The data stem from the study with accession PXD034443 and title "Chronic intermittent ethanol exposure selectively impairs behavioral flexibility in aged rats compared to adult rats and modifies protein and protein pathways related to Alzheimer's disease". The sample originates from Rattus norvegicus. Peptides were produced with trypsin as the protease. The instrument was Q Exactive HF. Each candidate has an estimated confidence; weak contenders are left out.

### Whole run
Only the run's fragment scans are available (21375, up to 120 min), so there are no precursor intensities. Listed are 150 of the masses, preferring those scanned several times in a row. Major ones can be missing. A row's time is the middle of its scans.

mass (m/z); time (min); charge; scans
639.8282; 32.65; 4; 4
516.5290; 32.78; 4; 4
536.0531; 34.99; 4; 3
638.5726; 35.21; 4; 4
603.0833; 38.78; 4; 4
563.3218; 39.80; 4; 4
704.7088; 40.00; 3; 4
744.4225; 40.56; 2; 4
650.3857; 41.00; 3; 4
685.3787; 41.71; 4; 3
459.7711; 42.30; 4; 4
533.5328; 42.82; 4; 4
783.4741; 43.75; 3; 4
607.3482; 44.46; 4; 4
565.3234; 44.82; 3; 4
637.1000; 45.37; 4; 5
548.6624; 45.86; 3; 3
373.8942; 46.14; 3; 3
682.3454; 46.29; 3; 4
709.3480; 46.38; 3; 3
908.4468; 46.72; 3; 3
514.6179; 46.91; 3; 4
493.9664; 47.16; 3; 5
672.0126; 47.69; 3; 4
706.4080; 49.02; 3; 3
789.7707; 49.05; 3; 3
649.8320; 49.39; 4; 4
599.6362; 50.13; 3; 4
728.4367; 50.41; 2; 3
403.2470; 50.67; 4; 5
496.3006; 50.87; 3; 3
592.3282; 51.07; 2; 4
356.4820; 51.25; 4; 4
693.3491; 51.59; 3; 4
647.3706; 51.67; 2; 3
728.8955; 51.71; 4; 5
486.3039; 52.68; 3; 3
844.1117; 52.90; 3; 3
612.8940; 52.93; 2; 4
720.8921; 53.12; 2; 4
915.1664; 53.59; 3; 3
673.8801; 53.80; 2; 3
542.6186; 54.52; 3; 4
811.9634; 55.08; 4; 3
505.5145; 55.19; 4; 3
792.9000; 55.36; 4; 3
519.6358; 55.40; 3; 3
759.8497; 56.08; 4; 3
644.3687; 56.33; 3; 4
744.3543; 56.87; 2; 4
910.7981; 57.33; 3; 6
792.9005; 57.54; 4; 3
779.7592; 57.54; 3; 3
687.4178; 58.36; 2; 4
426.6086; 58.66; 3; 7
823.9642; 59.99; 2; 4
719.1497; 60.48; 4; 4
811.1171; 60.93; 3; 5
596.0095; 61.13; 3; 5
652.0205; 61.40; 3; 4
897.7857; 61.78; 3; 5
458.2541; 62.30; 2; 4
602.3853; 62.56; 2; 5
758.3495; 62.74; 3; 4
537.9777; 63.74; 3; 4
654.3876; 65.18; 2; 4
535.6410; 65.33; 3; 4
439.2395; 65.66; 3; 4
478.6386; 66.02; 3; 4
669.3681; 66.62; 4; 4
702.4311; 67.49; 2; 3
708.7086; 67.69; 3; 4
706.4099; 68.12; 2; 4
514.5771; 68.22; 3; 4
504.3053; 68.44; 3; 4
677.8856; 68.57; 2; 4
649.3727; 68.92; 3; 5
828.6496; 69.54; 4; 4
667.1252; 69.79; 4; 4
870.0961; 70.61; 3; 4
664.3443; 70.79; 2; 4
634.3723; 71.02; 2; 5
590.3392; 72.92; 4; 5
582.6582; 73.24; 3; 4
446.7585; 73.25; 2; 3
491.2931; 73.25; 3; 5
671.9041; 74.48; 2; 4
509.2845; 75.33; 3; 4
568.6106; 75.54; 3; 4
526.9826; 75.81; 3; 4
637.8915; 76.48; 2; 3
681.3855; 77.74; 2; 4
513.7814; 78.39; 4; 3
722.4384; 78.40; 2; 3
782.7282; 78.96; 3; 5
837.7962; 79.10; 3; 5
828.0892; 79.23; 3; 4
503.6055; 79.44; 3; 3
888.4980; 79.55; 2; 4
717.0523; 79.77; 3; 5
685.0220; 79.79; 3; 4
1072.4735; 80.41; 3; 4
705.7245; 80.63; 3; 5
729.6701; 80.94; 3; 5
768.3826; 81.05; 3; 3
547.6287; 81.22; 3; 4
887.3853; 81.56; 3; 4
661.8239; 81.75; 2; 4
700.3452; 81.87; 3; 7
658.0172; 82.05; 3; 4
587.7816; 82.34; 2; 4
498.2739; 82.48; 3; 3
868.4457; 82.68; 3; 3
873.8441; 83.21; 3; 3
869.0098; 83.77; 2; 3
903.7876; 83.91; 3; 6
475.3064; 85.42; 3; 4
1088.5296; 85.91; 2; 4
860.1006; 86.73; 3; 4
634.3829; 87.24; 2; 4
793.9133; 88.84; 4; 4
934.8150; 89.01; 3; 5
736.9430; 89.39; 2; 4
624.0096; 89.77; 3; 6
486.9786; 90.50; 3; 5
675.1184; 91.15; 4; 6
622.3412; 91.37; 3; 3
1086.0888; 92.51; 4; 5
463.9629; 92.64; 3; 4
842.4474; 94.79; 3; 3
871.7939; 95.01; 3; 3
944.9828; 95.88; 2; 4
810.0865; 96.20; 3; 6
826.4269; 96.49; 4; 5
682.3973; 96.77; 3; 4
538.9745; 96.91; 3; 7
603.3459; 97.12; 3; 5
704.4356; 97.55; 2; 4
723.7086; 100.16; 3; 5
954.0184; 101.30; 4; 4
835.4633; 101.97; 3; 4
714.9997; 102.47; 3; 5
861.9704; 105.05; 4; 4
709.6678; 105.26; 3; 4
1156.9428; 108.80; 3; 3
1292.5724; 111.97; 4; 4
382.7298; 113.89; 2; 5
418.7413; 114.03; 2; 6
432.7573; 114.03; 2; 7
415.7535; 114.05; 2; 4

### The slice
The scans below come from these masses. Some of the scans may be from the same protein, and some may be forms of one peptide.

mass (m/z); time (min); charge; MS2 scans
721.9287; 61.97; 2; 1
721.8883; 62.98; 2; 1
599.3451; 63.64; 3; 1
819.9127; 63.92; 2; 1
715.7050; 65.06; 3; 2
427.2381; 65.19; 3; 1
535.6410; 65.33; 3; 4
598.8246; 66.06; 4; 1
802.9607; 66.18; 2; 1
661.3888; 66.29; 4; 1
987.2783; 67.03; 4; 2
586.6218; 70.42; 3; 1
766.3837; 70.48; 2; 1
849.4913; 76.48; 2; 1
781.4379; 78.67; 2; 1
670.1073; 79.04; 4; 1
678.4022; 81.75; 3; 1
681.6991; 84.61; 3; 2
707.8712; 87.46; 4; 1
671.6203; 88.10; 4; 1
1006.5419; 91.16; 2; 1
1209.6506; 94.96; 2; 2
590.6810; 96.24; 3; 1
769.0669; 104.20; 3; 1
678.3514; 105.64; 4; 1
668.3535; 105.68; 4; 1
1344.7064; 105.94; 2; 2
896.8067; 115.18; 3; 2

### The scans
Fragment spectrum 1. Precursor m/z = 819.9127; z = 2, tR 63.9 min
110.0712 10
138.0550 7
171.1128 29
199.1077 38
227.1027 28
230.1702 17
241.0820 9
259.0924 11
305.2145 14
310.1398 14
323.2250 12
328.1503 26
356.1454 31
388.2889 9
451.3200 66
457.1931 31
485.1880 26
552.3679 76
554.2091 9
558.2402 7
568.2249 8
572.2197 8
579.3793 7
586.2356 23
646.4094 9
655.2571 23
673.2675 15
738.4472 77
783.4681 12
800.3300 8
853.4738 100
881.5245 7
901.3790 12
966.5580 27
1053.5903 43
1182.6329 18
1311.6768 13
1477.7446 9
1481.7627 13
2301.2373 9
Peaks accounted for:
171.1128	a2
199.1077	b2
227.1027	int. PE
241.0820	int. EE-H2O
259.0924	int. EE
305.2145	tag ion
310.1398	b3-H2O
328.1503	b3
356.1454	int. PEE
451.3200	y1
457.1931	b4
485.1880	int. PEEE
552.3679	y2
558.2402	a5
568.2249	b5-H2O
572.2197	int. PEEES
586.2356	b5
655.2571	b6-H2O
673.2675	b6
738.4472	y3
853.4738	y4
901.3790	b8
966.5580	y5
1053.5903	y6
1182.6329	y7
1311.6768	y8
Best match: TPEEESIDWTK(+304.21)
Match confidence: 0.99
From: Lman2 protein (Lman2, B0BNG3)

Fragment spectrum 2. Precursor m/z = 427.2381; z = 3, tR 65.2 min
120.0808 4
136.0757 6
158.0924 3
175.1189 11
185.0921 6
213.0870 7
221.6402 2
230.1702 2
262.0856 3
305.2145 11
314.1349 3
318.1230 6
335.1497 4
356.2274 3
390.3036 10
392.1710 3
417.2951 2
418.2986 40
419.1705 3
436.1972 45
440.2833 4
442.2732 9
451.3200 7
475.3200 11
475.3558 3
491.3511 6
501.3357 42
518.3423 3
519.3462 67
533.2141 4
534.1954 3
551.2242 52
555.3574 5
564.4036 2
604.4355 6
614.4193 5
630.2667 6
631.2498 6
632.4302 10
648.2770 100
Peaks accounted for:
158.0924	y1-NH3
175.1189	y1
185.0921	int. PD-CO
213.0870	int. PD
262.0856	int. TC(+57.02)
305.2145	tag ion
314.1349	int. PDT
318.1230	y2-NH3
335.1497	y2
390.3036	a1
418.2986	b1
419.1705	y3-NH3
436.1972	y3
491.3511	a2
501.3357	b2-H2O
519.3462	b2
533.2141	y4-H2O
534.1954	y4-NH3
551.2242	y4
604.4355	a3
614.4193	b3-H2O
630.2667	y5-H2O
631.2498	y5-NH3
632.4302	b3
648.2770	y5
Best match: (+304.21)-LTLPDTC(+57.02)R
Match confidence: 0.99
From: AP-3 complex subunit beta (Ap3b2, A0ABK0LE23)

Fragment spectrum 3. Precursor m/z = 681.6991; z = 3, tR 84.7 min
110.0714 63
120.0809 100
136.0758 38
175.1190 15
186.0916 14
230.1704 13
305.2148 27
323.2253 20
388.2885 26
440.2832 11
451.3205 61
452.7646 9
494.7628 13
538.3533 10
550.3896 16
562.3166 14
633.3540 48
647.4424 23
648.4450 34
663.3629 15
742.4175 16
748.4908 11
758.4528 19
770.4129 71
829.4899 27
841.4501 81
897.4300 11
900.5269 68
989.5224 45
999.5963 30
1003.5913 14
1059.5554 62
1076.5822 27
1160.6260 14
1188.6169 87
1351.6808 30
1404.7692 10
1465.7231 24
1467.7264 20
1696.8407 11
Peaks accounted for:
120.0809	imm. F
175.1190	y1
305.2148	tag ion
663.3629	int. DK(+304.21)D
758.4528	y7
829.4899	y8
897.4300	b5
900.5269	y9
999.5963	y10
Best match: SM(+15.99)DK(+304.21)DFVAATIQAIGR
Match confidence: 0.80
From: AP-3 complex subunit beta (Ap3b2, A0ABK0LE23), if the peptide is right

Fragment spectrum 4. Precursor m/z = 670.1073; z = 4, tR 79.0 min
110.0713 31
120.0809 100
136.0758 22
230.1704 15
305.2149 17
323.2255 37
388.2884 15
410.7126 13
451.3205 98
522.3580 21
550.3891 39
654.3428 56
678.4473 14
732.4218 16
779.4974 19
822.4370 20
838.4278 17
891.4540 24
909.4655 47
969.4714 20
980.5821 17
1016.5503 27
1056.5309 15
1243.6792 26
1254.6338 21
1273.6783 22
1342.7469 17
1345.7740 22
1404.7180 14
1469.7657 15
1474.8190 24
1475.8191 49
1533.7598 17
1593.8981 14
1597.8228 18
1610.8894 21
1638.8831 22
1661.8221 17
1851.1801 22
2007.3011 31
Peaks accounted for:
120.0809	imm. F
305.2149	tag ion
451.3205	y1
550.3891	y2
654.3428	b3
678.4473	y3
779.4974	y4
838.4278	b5
891.4540	b6-H2O
909.4655	b6
1056.5309	b7
Best match: (+304.21)-DSFPSAFASGAAQQTQTQVK(+304.21)
Match confidence: 0.90
From: Synergin gamma (Synrg, Q9JKC9)

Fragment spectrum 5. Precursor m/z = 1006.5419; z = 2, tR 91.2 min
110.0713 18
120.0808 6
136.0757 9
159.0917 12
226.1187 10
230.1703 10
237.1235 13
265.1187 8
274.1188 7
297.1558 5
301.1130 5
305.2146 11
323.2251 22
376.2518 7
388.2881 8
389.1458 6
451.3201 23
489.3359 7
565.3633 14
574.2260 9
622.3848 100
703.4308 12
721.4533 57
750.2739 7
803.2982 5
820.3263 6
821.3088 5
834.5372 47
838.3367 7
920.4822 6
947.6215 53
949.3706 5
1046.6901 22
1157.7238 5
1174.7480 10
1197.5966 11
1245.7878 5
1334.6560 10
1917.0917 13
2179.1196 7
Peaks accounted for:
136.0757	imm. Y
159.0917	imm. W
237.1235	a2
265.1187	b2
274.1188	int. SW
301.1130	int. DNA
305.2146	tag ion
389.1458	int. SWD
451.3201	y1
565.3633	y2
622.3848	y3
721.4533	y4
750.2739	b6-NH3
820.3263	b7-H2O
821.3088	b7-NH3
834.5372	y5
838.3367	b7
947.6215	y6
949.3706	b8-NH3
1046.6901	y7
1157.7238	y8-NH3
1174.7480	y8
1245.7878	y9
Best match: TYSWDNAQVLLVGNK(+304.21)
Match confidence: 0.65
Also possible: TYSWDNAQVILVGNK(+304.21), 0.35
I/L variants: identical fragment masses.
From: Ras-related protein Rab-3A (Rab3a, P63012) (or a close relative)

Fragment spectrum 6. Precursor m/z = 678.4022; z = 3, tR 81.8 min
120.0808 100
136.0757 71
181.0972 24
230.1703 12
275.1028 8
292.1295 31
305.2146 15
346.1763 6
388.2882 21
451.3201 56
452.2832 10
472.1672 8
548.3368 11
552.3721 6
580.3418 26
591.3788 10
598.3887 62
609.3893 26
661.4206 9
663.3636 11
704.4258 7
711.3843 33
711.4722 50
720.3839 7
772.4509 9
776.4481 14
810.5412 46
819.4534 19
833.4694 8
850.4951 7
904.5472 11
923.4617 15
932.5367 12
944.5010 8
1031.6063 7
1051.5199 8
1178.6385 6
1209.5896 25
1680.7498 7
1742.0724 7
Peaks accounted for:
120.0808	imm. F
136.0757	imm. Y
275.1028	b2-NH3
292.1295	b2
305.2146	tag ion
451.3201	y1
548.3368	int. DK(+304.21)
598.3887	y2
661.4206	int. LDK(+304.21)
663.3636	int. DK(+304.21)D
704.4258	int. K(+304.21)DGV
711.4722	y3
720.3839	int. DK(+304.21)DG
776.4481	int. LDK(+304.21)D
810.5412	y4
1742.0724	y10
Best match: YQLDK(+304.21)DGVVLFK(+304.21)
Match confidence: 0.85
From: Protein disulfide-isomerase (P4hb, P04785)

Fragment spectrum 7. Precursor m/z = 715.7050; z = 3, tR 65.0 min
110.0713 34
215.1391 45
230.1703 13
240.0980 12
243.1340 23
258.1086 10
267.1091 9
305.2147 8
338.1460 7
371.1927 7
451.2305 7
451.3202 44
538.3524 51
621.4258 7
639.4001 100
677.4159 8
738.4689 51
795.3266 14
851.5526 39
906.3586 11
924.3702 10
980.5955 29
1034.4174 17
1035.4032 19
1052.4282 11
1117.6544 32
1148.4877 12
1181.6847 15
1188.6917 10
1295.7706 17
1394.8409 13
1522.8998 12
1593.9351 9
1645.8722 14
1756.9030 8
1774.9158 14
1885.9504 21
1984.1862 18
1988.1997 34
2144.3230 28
Peaks accounted for:
110.0713	imm. H
215.1391	a2
240.0980	int. EQ-H2O
243.1340	b2
258.1086	int. EQ
267.1091	int. HE
305.2147	tag ion
338.1460	int. AHE
371.1927	b3
451.2305	int. LAHE
451.3202	y1
538.3524	y2
639.4001	y3
738.4689	y4
851.5526	y5
980.5955	y6
1117.6544	y7
1148.4877	b10-NH3
1188.6917	y8
1645.8722	y12
1756.9030	y13-H2O
1774.9158	y13
1885.9504	y14-NH3
Best match: LEQENDDLAHELVTSK(+304.21)
Match confidence: 0.99
From: RAB GTPase activating protein 1 (Rabgap1, D3ZX42)

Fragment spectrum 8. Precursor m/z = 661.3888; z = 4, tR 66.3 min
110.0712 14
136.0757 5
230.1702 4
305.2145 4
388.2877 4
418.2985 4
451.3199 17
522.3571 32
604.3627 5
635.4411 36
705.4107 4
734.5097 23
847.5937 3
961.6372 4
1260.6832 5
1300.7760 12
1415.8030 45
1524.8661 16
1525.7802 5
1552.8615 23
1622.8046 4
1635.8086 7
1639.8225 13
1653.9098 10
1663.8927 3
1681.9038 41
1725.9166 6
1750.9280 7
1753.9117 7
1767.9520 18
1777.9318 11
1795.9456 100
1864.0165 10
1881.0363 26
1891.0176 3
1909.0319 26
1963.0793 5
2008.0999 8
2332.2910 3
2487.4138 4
Peaks accounted for:
110.0712	imm. H
136.0757	imm. Y
305.2145	tag ion
418.2985	b1
451.3199	y1
522.3571	y2
604.3627	b3
635.4411	y3
705.4107	b4
734.5097	y4
847.5937	y5
961.6372	y6
1300.7760	b6
1415.8030	b7
1524.8661	a8
1552.8615	b8
1653.9098	a9
1663.8927	b9-H2O
1681.9038	b9
1767.9520	a10
1777.9318	b10-H2O
1795.9456	b10
1881.0363	a11
1891.0176	b11-H2O
1909.0319	b11
2008.0999	b12
Best match: (+304.21)-LGETYK(+304.21)DHENIVIAK(+304.21)
Match confidence: 0.99
From: Protein disulfide-isomerase (P4hb, P04785)

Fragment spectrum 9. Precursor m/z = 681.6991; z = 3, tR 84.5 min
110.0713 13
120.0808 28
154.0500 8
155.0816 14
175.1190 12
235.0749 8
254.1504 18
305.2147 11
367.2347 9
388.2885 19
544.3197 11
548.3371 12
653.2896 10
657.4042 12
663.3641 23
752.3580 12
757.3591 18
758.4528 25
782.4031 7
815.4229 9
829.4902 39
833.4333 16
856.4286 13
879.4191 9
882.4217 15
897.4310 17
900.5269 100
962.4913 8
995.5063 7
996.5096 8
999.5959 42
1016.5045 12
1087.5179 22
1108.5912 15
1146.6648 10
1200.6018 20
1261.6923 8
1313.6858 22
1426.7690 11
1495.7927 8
Peaks accounted for:
120.0808	imm. F
175.1190	y1
235.0749	b2
305.2147	tag ion
544.3197	y5
548.3371	int. DK(+304.21)
657.4042	y6
663.3641	int. DK(+304.21)D
758.4528	y7
782.4031	b4
829.4902	y8
833.4333	b5-CH4SO
879.4191	b5-H2O
897.4310	b5
900.5269	y9
999.5959	y10
1146.6648	y11
1261.6923	y12
Best match: SM(+15.99)DK(+304.21)DFVAATIQAIGR
Match confidence: 0.99
From: AP-3 complex subunit beta (Ap3b2, A0ABK0LE23)

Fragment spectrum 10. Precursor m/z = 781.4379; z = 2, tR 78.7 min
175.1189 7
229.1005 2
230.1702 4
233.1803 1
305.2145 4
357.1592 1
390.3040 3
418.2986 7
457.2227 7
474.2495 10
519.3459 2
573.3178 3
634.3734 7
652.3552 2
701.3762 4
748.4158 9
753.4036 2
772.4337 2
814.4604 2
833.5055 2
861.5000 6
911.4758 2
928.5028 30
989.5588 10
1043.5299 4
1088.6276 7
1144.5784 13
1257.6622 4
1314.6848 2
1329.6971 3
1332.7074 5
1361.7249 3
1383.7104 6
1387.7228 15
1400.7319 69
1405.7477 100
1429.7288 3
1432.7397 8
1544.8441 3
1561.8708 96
Peaks accounted for:
175.1189	y1
305.2145	tag ion
390.3040	a1
418.2986	b1
457.2227	y4-NH3
474.2495	y4
519.3459	b2
573.3178	y5
634.3734	b3
701.3762	y6
748.4158	b4
772.4337	precursor-H2O++
814.4604	y7
833.5055	a5
861.5000	b5
911.4758	y8-NH3
928.5028	y8
989.5588	b6
1043.5299	y9
1088.6276	b7
1144.5784	y10
1561.8708	precursor
Best match: (+304.21)-LTDNIQVPMAR
Match confidence: 0.99
From: AP-3 complex subunit beta (Ap3b2, A0ABK0LE23)

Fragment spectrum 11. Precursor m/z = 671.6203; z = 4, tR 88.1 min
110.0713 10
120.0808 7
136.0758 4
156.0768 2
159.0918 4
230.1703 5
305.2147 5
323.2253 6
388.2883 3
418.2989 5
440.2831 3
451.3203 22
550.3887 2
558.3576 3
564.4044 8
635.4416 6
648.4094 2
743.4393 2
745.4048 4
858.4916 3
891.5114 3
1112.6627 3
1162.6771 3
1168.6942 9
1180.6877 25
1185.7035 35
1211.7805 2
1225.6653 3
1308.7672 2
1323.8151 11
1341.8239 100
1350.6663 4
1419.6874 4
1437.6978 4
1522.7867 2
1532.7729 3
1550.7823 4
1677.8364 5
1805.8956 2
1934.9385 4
Peaks accounted for:
110.0713	imm. H
120.0808	imm. F
136.0758	imm. Y
305.2147	tag ion
451.3203	y1
564.4044	y2
635.4416	y3
1350.6663	b9
1419.6874	b10-H2O
1437.6978	b10
1522.7867	a11
1532.7729	b11-H2O
1550.7823	b11
Best match: (+304.21)-HSFGPLDYESLQQELALK(+304.21)
Match confidence: 0.90
From: Isoform 2 of Glutaminase kidney isoform, mitochondrial (Gls, P13264-2)

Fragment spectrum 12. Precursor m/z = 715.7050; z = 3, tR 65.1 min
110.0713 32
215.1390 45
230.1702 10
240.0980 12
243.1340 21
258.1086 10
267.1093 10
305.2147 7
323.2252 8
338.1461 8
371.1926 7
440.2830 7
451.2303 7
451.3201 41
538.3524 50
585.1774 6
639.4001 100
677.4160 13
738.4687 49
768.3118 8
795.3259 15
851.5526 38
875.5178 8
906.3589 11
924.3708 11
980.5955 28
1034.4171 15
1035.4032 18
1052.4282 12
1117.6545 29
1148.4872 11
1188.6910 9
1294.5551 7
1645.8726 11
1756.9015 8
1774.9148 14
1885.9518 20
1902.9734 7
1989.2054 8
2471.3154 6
Same precursor as scan 7 and at about the same time. Recurring here: scan 7's y3, y4, y5, y6, y7, y8, y12 and y13.
Peaks accounted for:
110.0713	imm. H
215.1390	a2
240.0980	int. EQ-H2O
243.1340	b2
258.1086	int. EQ
267.1093	int. HE
305.2147	tag ion
338.1461	int. AHE
371.1926	b3
451.2303	int. LAHE
451.3201	y1
538.3524	y2
639.4001	y3
738.4687	y4
851.5526	y5
980.5955	y6
1117.6545	y7
1148.4872	b10-NH3
1188.6910	y8
1294.5551	b11
1645.8726	y12
1756.9015	y13-H2O
1774.9148	y13
1885.9518	y14-NH3
1902.9734	y14
Best match: LEQENDDLAHELVTSK(+304.21)
Match confidence: 0.99
From: RAB GTPase activating protein 1 (Rabgap1, D3ZX42)

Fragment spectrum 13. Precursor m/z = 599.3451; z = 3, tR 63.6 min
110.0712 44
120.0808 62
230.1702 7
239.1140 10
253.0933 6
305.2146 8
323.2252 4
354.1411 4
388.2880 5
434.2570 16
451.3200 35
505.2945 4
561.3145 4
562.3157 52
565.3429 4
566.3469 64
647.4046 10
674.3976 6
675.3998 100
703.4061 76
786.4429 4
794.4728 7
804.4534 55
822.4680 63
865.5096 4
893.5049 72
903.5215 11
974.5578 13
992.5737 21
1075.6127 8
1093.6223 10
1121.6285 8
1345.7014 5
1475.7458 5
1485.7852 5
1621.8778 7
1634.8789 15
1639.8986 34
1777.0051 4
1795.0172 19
Peaks accounted for:
110.0712	imm. H
120.0808	imm. F
239.1140	int. TH
253.0933	int. HD
305.2146	tag ion
354.1411	int. THD
434.2570	b1
451.3200	y1
561.3145	y7++
562.3157	b2
566.3469	y2
647.4046	a3
675.3998	b3
703.4061	y3
786.4429	y4-H2O
794.4728	a4
804.4534	y4
822.4680	b4
865.5096	a5
893.5049	b5
903.5215	y5
974.5578	y6
992.5737	b6
1075.6127	b7-H2O
1093.6223	b7
1121.6285	y7
1345.7014	b9
Best match: (+304.21)-EQLFAVTHDK(+304.21)
Match confidence: 0.99
From: Presequence protease, mitochondrial (Pitrm1, A0A0G2K6D5)

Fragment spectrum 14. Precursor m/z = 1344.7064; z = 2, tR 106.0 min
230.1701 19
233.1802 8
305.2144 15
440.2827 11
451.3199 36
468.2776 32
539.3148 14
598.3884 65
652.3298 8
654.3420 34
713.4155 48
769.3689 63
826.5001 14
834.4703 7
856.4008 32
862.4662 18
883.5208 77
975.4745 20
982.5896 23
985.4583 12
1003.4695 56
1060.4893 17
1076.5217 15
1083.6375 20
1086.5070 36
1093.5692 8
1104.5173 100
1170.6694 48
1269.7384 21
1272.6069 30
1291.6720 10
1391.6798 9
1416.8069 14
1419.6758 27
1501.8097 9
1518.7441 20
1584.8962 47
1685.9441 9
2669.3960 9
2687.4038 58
Peaks accounted for:
305.2144	tag ion
440.2827	a1
451.3199	y1
468.2776	b1
539.3148	b2
598.3884	y2
654.3420	b3
713.4155	y3
769.3689	b4
826.5001	y4
834.4703	y13-H2O++
856.4008	b5
883.5208	y5
975.4745	a6
982.5896	y6
985.4583	b6-H2O
1003.4695	b6
1076.5217	a7
1083.6375	y7
1086.5070	b7-H2O
1104.5173	b7
1170.6694	y8
1269.7384	y9
1272.6069	b9
1391.6798	a10
1416.8069	y10
1419.6758	b10
1518.7441	b11
1584.8962	y12
1685.9441	y13
Best match: (+304.21)-YADDSFTPAFVSTVGIDFK(+304.21)
Match confidence: 0.99
From: Ras-related protein Rab-3A (Rab3a, P63012) (or a close relative)

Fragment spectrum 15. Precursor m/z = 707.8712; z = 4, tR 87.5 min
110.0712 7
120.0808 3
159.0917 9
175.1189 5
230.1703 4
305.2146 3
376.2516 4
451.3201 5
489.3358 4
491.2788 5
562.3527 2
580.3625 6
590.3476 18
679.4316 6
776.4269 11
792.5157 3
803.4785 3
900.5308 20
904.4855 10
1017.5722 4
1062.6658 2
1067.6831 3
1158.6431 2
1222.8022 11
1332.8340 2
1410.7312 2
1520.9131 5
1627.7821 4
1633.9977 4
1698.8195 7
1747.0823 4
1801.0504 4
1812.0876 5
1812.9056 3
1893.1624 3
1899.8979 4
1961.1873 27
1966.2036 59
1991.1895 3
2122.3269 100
Peaks accounted for:
110.0712	imm. H
159.0917	imm. W
305.2146	tag ion
451.3201	y1
491.2788	b2
562.3527	a3
580.3625	y2
590.3476	b3
679.4316	y3
776.4269	b4
792.5157	y4
904.4855	b5
1017.5722	b6
1158.6431	y7
1410.7312	y9
1627.7821	y11
1698.8195	y12
1899.8979	b14
Best match: (+304.21)-GEVWQLLAGC(+57.02)HN(+0.98)NDHLVEK(+304.21)
Match confidence: 0.90
Also possible: (+304.21)-GEVWQLLAGC(+57.02)HNN(+0.98)DHLVEK(+304.21), 0.05
Positional isomers that this scan does not fully resolve.
From: RAB GTPase activating protein 1 (Rabgap1, D3ZX42)

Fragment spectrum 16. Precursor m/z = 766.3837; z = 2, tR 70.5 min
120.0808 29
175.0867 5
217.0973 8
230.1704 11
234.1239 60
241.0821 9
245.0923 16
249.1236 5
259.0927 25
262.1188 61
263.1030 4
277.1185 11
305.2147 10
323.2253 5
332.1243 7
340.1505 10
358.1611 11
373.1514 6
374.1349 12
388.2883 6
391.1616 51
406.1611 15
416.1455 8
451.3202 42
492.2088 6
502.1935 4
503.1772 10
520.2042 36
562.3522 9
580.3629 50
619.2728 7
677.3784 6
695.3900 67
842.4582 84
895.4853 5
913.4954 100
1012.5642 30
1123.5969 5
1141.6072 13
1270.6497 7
Peaks accounted for:
120.0808	imm. F
234.1239	a2
241.0821	int. EE-H2O
245.0923	b2-NH3
249.1236	int. FE-CO
259.0927	int. EE
262.1188	b2
263.1030	int. FD
277.1185	int. FE
305.2147	tag ion
340.1505	int. EEV-H2O
358.1611	int. EEV
373.1514	b3-H2O
374.1349	b3-NH3
391.1616	b3
406.1611	int. FEE
451.3202	y1
492.2088	a4
502.1935	b4-H2O
503.1772	b4-NH3
520.2042	b4
562.3522	y2-H2O
580.3629	y2
619.2728	b5
677.3784	y3-H2O
695.3900	y3
842.4582	y4
895.4853	y5-H2O
913.4954	y5
1012.5642	y6
1123.5969	y7-H2O
1141.6072	y7
1270.6497	y8
Best match: NFEEVAFDEK(+304.21)
Match confidence: 0.99
From: Protein disulfide-isomerase (P4hb, P04785)

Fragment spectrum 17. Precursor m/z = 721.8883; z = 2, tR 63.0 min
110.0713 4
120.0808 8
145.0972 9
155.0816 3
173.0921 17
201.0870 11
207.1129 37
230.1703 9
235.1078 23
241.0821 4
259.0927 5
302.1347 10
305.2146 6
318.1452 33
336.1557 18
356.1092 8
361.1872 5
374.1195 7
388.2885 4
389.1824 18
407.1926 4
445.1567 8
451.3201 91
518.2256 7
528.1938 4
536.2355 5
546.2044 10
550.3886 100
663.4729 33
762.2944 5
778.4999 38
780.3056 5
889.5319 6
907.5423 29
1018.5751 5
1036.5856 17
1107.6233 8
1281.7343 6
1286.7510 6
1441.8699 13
Peaks accounted for:
120.0808	imm. F
145.0972	int. TA-CO
155.0816	int. TA-H2O
173.0921	int. TA
201.0870	int. AE
207.1129	a2
235.1078	b2
241.0821	int. EE-H2O
259.0927	int. EE
302.1347	int. TAE
305.2146	tag ion
318.1452	b3-H2O
336.1557	b3
356.1092	int. EED-H2O
374.1195	int. EED
389.1824	b4-H2O
407.1926	b4
445.1567	int. AEED
451.3201	y1
518.2256	b5-H2O
536.2355	b5
550.3886	y2
663.4729	y3
762.2944	b7-H2O
778.4999	y4
780.3056	b7
889.5319	y5-H2O
907.5423	y5
1018.5751	y6-H2O
1036.5856	y6
1107.6233	y7
Best match: SFTAEEDIVK(+304.21)
Match confidence: 0.99
From: AP-3 complex subunit beta (Ap3b2, A0ABK0LE23)

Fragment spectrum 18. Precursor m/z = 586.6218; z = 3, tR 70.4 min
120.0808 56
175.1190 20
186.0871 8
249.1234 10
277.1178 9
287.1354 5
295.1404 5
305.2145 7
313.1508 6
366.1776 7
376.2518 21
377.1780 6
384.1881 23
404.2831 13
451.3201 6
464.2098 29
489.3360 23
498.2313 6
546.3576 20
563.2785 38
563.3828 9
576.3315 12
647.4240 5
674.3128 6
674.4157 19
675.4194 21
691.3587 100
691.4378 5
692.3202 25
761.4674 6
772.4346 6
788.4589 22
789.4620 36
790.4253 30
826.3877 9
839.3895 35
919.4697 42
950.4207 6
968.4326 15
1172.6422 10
Peaks accounted for:
120.0808	imm. F
175.1190	y1
249.1234	int. EF-CO
277.1178	int. EF
305.2145	tag ion
377.1780	y3
404.2831	b1
464.2098	y4
563.2785	y5
576.3315	b3
674.3128	y6-H2O
691.3587	b4
692.3202	y6
790.4253	b5
839.3895	y7
919.4697	b6
950.4207	y8-H2O
968.4326	y8
Best match: (+304.21)-VGDDVEFEVSSDR
Match confidence: 0.99
From: Cold shock domain-containing protein E1 (Csde1, P18395)

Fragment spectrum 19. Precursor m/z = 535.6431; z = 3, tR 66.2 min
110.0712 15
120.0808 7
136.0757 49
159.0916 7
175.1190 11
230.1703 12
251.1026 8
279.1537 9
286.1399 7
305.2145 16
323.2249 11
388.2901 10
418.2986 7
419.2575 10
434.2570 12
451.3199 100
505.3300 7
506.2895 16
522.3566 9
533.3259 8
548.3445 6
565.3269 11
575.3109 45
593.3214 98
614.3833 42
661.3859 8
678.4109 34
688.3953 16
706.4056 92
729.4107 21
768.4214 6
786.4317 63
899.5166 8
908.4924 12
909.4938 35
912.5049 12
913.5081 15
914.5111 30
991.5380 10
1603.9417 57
Peaks accounted for:
136.0757	imm. Y
286.1399	int. IGD
305.2145	tag ion
419.2575	b1
451.3199	y1
506.2895	b2
565.3269	a3
575.3109	b3-H2O
593.3214	b3
614.3833	y2
678.4109	a4
688.3953	b4-H2O
706.4056	b4
729.4107	y3
768.4214	y4-H2O
786.4317	y4
899.5166	y5
991.5380	b7
Best match: (+304.21)-NSSIIGDYK(+304.21)
Match confidence: 0.99
From: RAB GTPase activating protein 1 (Rabgap1, D3ZX42)

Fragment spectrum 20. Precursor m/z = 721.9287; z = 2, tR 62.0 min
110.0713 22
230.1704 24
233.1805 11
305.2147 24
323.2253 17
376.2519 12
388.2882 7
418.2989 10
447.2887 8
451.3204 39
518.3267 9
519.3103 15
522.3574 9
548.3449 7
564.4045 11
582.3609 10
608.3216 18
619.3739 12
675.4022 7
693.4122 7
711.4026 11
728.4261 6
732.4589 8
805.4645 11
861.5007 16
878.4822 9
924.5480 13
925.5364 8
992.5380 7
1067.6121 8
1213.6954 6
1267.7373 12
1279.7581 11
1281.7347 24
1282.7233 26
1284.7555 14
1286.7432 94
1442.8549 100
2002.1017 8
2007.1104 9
Peaks accounted for:
305.2147	tag ion
376.2519	b1
447.2887	b2
451.3204	y1
518.3267	b3
582.3609	y2
619.3739	b4
711.4026	y3
732.4589	b5
861.5007	b6
925.5364	y5
992.5380	b7
1067.6121	y7
1442.8549	precursor
Best match: (+304.21)-AAATIEMK(+304.21)
Match confidence: 0.99
From: Peptidylprolyl isomerase domain and WD repeat-containing protein 1 (Ppwd1, A6I5F6)

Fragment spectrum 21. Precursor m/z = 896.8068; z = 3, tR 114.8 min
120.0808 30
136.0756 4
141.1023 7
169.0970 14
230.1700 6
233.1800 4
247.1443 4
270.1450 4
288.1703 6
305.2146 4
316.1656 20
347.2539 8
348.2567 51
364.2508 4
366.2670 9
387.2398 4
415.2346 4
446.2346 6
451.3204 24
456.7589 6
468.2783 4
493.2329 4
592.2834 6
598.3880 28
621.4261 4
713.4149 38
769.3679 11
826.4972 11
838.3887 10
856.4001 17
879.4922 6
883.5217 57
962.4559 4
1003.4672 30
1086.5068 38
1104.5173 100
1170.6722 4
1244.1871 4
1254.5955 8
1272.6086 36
The same neutral mass as scan 14, at another charge, but 9 min later. Recurring here: scan 14's b7, b9, y1, y2, y3, y4, y5 and y8.
Peaks accounted for:
120.0808	imm. F
136.0756	imm. Y
141.1023	int. PA-CO
169.0970	int. PA
247.1443	int. FV
270.1450	int. TPA
305.2146	tag ion
316.1656	int. PAF
415.2346	int. PAFV
451.3204	y1
468.2783	b1
598.3880	y2
713.4149	y3
769.3679	b4
826.4972	y4
838.3887	b5-H2O
856.4001	b5
883.5217	y5
1003.4672	b6
1086.5068	b7-H2O
1104.5173	b7
1170.6722	y8
1254.5955	b9-H2O
1272.6086	b9
Best match: (+304.21)-YADDSFTPAFVSTVGIDFK(+304.21)
Match confidence: 0.99
From: Ras-related protein Rab-3A (Rab3a, P63012) (or a close relative)

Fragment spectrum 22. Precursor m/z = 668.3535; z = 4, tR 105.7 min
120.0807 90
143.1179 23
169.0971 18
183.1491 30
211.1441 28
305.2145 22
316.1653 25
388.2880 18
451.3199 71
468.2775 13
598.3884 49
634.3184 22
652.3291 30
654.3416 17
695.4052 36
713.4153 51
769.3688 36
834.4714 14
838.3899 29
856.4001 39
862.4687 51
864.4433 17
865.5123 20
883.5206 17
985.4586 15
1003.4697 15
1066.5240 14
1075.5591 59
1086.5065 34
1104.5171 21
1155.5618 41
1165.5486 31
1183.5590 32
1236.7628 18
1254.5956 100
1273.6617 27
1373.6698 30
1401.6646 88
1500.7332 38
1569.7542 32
Relative to scan 14, the neutral mass is about 18.01 Da lighter. The peaks in common include that scan's b3, b4, b5, b6, y1, y2, y3 and y5. Shifted by that mass: scan 14's b7 to 1086.5065, b9 to 1254.5956, b10 to 1401.6646, b11 to 1500.7332.
Peaks accounted for:
120.0807	imm. F
169.0971	int. PA
305.2145	tag ion
316.1653	int. PAF
451.3199	y1
468.2775	b1
598.3884	y2
654.3416	b3
695.4052	y3-H2O
713.4153	y3
769.3688	b4
834.4714	y13++
838.3899	b5-H2O
856.4001	b5
865.5123	y5-H2O
883.5206	y5
985.4586	b6-H2O
1003.4697	b6
1086.5065	b7
1155.5618	a8
1165.5486	b8-H2O
1183.5590	b8
1254.5956	b9
1373.6698	a10
1401.6646	b10
1500.7332	b11
1569.7542	b12-H2O
Best match: (+304.21)-YADDSFT(-18.01)PAFVSTVGIDFK(+304.21)
Match confidence: 0.65
From: Ras-related protein Rab-3A (Rab3a, P63012) (or a close relative), if the peptide is right

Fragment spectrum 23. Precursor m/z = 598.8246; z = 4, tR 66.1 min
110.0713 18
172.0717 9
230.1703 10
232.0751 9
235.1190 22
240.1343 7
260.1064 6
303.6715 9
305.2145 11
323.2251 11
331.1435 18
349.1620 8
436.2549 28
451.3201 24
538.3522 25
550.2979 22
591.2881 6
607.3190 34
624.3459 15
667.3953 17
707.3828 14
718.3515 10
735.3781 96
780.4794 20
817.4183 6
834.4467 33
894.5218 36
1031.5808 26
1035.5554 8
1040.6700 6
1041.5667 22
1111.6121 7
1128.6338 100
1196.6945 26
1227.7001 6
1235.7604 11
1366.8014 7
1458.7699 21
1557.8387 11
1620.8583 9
Peaks accounted for:
110.0713	imm. H
172.0717	int. NG
232.0751	int. C(+57.02)A
235.1190	int. PH
260.1064	int. VC(+57.02)
305.2145	tag ion
331.1435	int. VC(+57.02)A
349.1620	int. PHN
436.2549	b1
451.3201	y1
538.3522	y2
550.2979	b2
591.2881	int. PHNLE
607.3190	b3
667.3953	y3
707.3828	a4
718.3515	b4-NH3
735.3781	b4
780.4794	y4
817.4183	b5-NH3
834.4467	b5
894.5218	y5
1031.5808	y6
1111.6121	y7-NH3
1128.6338	y7
1227.7001	y8
1458.7699	y10
1557.8387	y11
Best match: (+304.21)-MNGQVVC(+57.02)AVPHNLESK(+304.21) isolated at M+1
Match confidence: 0.99
From: Cold shock domain-containing protein E1 (Csde1, P18395)

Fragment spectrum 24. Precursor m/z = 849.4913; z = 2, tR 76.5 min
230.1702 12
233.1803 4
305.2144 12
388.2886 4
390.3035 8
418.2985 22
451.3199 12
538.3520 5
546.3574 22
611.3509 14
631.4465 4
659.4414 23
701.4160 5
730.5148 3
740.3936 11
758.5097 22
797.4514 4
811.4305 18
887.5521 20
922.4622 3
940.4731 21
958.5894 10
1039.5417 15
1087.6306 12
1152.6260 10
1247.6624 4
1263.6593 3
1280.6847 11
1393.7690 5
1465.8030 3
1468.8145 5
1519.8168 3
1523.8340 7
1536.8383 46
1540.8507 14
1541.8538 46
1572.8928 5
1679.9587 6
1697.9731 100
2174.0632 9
Peaks accounted for:
305.2144	tag ion
390.3035	a1
418.2985	b1
451.3199	y1
546.3574	b2
611.3509	y2
631.4465	a3
659.4414	b3
730.5148	a4
740.3936	y3
758.5097	b4
811.4305	y4
887.5521	b5
922.4622	y5-H2O
940.4731	y5
958.5894	b6
1039.5417	y6
1087.6306	b7
1152.6260	y7
1247.6624	b8
1263.6593	y8-NH3
1280.6847	y8
1697.9731	precursor
Best match: (+304.21)-LQLVEAEC(+57.02)K(+304.21)
Match confidence: 0.99
From: RAB GTPase activating protein 1 (Rabgap1, D3ZX42)

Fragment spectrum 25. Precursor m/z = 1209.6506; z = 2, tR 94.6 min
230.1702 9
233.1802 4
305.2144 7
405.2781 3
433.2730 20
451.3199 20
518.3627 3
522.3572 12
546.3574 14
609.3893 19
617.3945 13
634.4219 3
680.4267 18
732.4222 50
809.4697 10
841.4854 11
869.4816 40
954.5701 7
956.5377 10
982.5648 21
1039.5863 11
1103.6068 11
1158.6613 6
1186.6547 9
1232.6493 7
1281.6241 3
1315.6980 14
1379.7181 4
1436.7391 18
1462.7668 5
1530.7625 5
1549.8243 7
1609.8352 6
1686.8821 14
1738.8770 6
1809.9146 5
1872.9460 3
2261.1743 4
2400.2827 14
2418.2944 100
Peaks accounted for:
305.2144	tag ion
405.2781	a1
433.2730	b1
451.3199	y1
518.3627	a2
522.3572	y2
546.3574	b2
609.3893	y3
617.3945	b3
680.4267	y4
732.4222	b4
809.4697	y5
841.4854	a5
869.4816	b5
954.5701	a6
956.5377	y6
982.5648	b6
1039.5863	b7
1103.6068	y7
1158.6613	a8
1186.6547	b8
1232.6493	y8
1315.6980	b9
1379.7181	y9
1436.7391	y10
1462.7668	b10
1549.8243	y11
1609.8352	b11
1686.8821	y12
1738.8770	b12
1809.9146	b13
1872.9460	y14
2418.2944	precursor
Best match: (+304.21)-QLADHLGFEFFEASAK(+304.21)
Match confidence: 0.99
From: Ras-related protein Rab-3A (Rab3a, P63012)

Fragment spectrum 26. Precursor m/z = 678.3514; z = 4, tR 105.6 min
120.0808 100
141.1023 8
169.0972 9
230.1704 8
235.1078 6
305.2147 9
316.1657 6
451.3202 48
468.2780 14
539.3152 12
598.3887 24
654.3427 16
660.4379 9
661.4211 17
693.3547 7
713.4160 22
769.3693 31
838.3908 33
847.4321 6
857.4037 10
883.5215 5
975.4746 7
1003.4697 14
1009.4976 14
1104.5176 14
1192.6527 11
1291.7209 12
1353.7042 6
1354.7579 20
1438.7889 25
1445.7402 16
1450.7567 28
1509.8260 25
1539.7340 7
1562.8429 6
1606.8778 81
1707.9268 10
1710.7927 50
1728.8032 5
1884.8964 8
Peaks accounted for: none made
Best match: no confident match

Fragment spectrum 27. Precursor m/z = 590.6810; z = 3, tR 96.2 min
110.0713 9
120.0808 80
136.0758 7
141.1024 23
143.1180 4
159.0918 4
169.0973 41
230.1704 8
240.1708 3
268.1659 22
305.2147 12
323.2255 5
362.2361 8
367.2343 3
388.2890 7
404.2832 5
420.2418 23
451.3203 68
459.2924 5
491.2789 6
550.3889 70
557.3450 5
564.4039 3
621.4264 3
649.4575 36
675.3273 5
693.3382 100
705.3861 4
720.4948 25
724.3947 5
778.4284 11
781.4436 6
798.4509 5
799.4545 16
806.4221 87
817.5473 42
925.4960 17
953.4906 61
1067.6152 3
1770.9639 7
Peaks accounted for:
120.0808	imm. F
141.1024	int. PA-CO
169.0973	int. PA
268.1659	int. PAV
305.2147	tag ion
367.2343	int. PAVV
420.2418	b1
451.3203	y1
491.2789	b2
550.3889	y2
649.4575	y3
675.3273	b4-H2O
693.3382	b4
720.4948	y4
778.4284	a5
806.4221	b5
817.5473	y5
925.4960	a6
953.4906	b6
Best match: (+304.21)-N(+0.98)ASDLFPAVVK(+304.21)
Match confidence: 0.99
From: AP-3 complex subunit beta (Ap3b2, A0ABK0LE23)

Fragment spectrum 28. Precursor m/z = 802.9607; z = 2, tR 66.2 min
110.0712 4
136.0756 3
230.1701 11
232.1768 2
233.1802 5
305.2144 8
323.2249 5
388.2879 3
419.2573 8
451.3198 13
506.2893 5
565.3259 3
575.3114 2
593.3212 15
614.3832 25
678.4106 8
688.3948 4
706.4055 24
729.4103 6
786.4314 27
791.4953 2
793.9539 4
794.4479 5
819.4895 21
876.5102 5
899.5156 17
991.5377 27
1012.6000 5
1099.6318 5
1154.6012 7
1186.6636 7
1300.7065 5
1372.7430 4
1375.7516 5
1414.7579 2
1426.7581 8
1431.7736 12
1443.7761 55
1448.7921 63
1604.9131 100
The same neutral mass as scan 19, at another charge and at about the same time. The peaks in common include that scan's b3, b4, b7, y1, y2, y3, y4 and y5.
Peaks accounted for:
136.0756	imm. Y
305.2144	tag ion
419.2573	b1
451.3198	y1
506.2893	b2
565.3259	a3
575.3114	b3-H2O
593.3212	b3
614.3832	y2
678.4106	a4
688.3948	b4-H2O
706.4055	b4
729.4103	y3
786.4314	y4
791.4953	a5
793.9539	precursor-H2O++
794.4479	precursor-NH3++
819.4895	b5
876.5102	b6
899.5156	y5
991.5377	b7
1012.6000	y6
1099.6318	y7
1154.6012	b8
1186.6636	y8
1604.9131	precursor
Best match: (+304.21)-NSSIIGDYK(+304.21)
Match confidence: 0.99
From: RAB GTPase activating protein 1 (Rabgap1, D3ZX42)

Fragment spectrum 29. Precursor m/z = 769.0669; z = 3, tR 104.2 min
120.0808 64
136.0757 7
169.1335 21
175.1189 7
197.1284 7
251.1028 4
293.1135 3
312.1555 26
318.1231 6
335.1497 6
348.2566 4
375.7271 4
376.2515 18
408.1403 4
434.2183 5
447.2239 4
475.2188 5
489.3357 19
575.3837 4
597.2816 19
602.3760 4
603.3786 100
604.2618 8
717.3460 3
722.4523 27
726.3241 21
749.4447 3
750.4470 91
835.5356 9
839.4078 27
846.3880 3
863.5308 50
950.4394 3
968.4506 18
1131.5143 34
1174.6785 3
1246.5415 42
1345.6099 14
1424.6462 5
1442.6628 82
Peaks accounted for:
120.0808	imm. F
136.0757	imm. Y
169.1335	int. PV-CO
175.1189	y1
197.1284	int. PV
293.1135	int. YE
312.1555	int. PVD
318.1231	y2-NH3
335.1497	y2
348.2566	a1
376.2515	b1
408.1403	int. DYE
434.2183	y3
475.2188	int. PVDY
489.3357	b2
575.3837	a3
597.2816	y4
603.3786	b3
604.2618	int. PVDYE
717.3460	int. PVDYEI
722.4523	a4
726.3241	y5
750.4470	b4
835.5356	a5
839.4078	y6
863.5308	b5
950.4394	y7-H2O
968.4506	y7
1131.5143	y8
1174.6785	b8
1246.5415	y9
1345.6099	y10
1424.6462	y11-H2O
1442.6628	y11
Best match: (+304.21)-AINFLPVDYEIEYVC(+57.02)R
Match confidence: 0.99
From: Gamma-aminobutyric acid type B receptor subunit 1 (Gabbr1, Q9Z0U4)

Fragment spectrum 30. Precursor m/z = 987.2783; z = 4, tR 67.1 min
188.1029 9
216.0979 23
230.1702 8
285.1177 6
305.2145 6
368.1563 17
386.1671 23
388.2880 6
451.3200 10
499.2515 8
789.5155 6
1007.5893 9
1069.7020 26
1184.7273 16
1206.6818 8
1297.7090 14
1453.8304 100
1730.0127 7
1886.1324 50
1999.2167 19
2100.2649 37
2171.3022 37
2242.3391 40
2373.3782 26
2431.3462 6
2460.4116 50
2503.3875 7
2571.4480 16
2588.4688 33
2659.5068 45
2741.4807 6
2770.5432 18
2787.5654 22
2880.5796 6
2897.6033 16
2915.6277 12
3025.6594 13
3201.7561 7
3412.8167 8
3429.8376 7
Peaks accounted for:
188.1029	a2
216.0979	b2
285.1177	b3-H2O
305.2145	tag ion
386.1671	b4-H2O
451.3200	y1
499.2515	b5-H2O
1069.7020	y3
1184.7273	y4
1453.8304	y7
1886.1324	y8
1999.2167	y9
2100.2649	y10
2171.3022	y11
2242.3391	y12
2373.3782	y13
2460.4116	y14
2571.4480	y15-NH3
2588.4688	y15
2659.5068	y16
2770.5432	y17-NH3
2787.5654	y17
2897.6033	y18-H2O
2915.6277	y18
3025.6594	y19-H2O
3201.7561	y21
3412.8167	y23-NH3
3429.8376	y23
Best match: NTSTINNGTQQQAQSMAATIK(+304.21)PGDDWK(+304.21)K(+304.21)
Match confidence: 0.99
From: Probable ATP-dependent RNA helicase DDX6 (Ddx6, D3ZD73)

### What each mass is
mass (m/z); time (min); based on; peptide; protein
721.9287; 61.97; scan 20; (+304.21)-AAATIEMK(+304.21); Ppwd1
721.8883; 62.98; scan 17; SFTAEEDIVK(+304.21); Ap3b2
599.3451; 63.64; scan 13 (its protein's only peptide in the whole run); (+304.21)-EQLFAVTHDK(+304.21); Pitrm1 (rests on one peptide)
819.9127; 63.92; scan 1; TPEEESIDWTK(+304.21); Lman2
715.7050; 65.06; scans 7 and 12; LEQENDDLAHELVTSK(+304.21); Rabgap1
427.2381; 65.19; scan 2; (+304.21)-LTLPDTC(+57.02)R; Ap3b2
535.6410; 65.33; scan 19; (+304.21)-NSSIIGDYK(+304.21); Rabgap1
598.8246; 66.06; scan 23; (+304.21)-MNGQVVC(+57.02)AVPHNLESK(+304.21) isolated at M+1; Csde1
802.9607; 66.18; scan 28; (+304.21)-NSSIIGDYK(+304.21); Rabgap1
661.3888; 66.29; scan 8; (+304.21)-LGETYK(+304.21)DHENIVIAK(+304.21); P4hb
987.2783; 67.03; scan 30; NTSTINNGTQQQAQSMAATIK(+304.21)PGDDWK(+304.21)K(+304.21); Ddx6
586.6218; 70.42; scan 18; (+304.21)-VGDDVEFEVSSDR; Csde1
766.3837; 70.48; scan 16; NFEEVAFDEK(+304.21); P4hb
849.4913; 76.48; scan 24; (+304.21)-LQLVEAEC(+57.02)K(+304.21); Rabgap1
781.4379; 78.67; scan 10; (+304.21)-LTDNIQVPMAR; Ap3b2
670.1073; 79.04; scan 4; (+304.21)-DSFPSAFASGAAQQTQTQVK(+304.21); Synrg
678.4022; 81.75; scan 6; YQLDK(+304.21)DGVVLFK(+304.21); P4hb
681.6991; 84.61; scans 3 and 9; SM(+15.99)DK(+304.21)DFVAATIQAIGR; Ap3b2
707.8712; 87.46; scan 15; (+304.21)-GEVWQLLAGC(+57.02)HN(+0.98)NDHLVEK(+304.21) (site uncertain); Rabgap1
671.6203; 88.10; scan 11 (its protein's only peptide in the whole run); (+304.21)-HSFGPLDYESLQQELALK(+304.21); Gls (rests on one peptide)
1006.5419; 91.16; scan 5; TYSWDNAQVLLVGNK(+304.21) (I or L uncertain); Rab3a (or a close relative)
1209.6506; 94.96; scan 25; (+304.21)-QLADHLGFEFFEASAK(+304.21); Rab3a
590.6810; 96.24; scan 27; (+304.21)-N(+0.98)ASDLFPAVVK(+304.21); Ap3b2
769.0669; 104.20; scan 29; (+304.21)-AINFLPVDYEIEYVC(+57.02)R; Gabbr1
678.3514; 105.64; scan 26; not assigned; -
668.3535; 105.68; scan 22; (+304.21)-YADDSFT(-18.01)PAFVSTVGIDFK(+304.21) (uncertain); Rab3a (or a close relative), if the peptide is right
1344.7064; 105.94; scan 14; (+304.21)-YADDSFTPAFVSTVGIDFK(+304.21); Rab3a (or a close relative)
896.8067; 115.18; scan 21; (+304.21)-YADDSFTPAFVSTVGIDFK(+304.21); Rab3a (or a close relative)

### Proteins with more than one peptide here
- Scans 2, 9, 10, 17 and 27: 5 peptides of AP-3 complex subunit beta (Ap3b2, A0ABK0LE23). These scans cover residues 113-123, 463-478, 534-544, 572-581 and 1042-1049 of its 1125 residues. Scan 3 may belong here too.
- Scans 5, 14, 21 and 25: 3 peptides of Ras-related protein Rab-3A (Rab3a, P63012). These scans cover residues 42-60, 122-136 and 152-167 of its 220 residues. 2 of the peptides could also come from a close relative. Scan 22 may belong here too.
- Scans 6, 8 and 16: 3 peptides of Protein disulfide-isomerase (P4hb, P04785). These scans cover residues 198-209, 378-387 and 412-426 of its 509 residues.
- Scans 7, 12, 15, 19, 24 and 28: 4 peptides of RAB GTPase activating protein 1 (Rabgap1, D3ZX42). These scans cover residues 569-587, 848-863, 926-934 and 1015-1023 of its 1065 residues.
- Scans 18 and 23: 2 peptides of Cold shock domain-containing protein E1 (Csde1, P18395). These scans cover residues 65-77 and 100-115 of its 798 residues.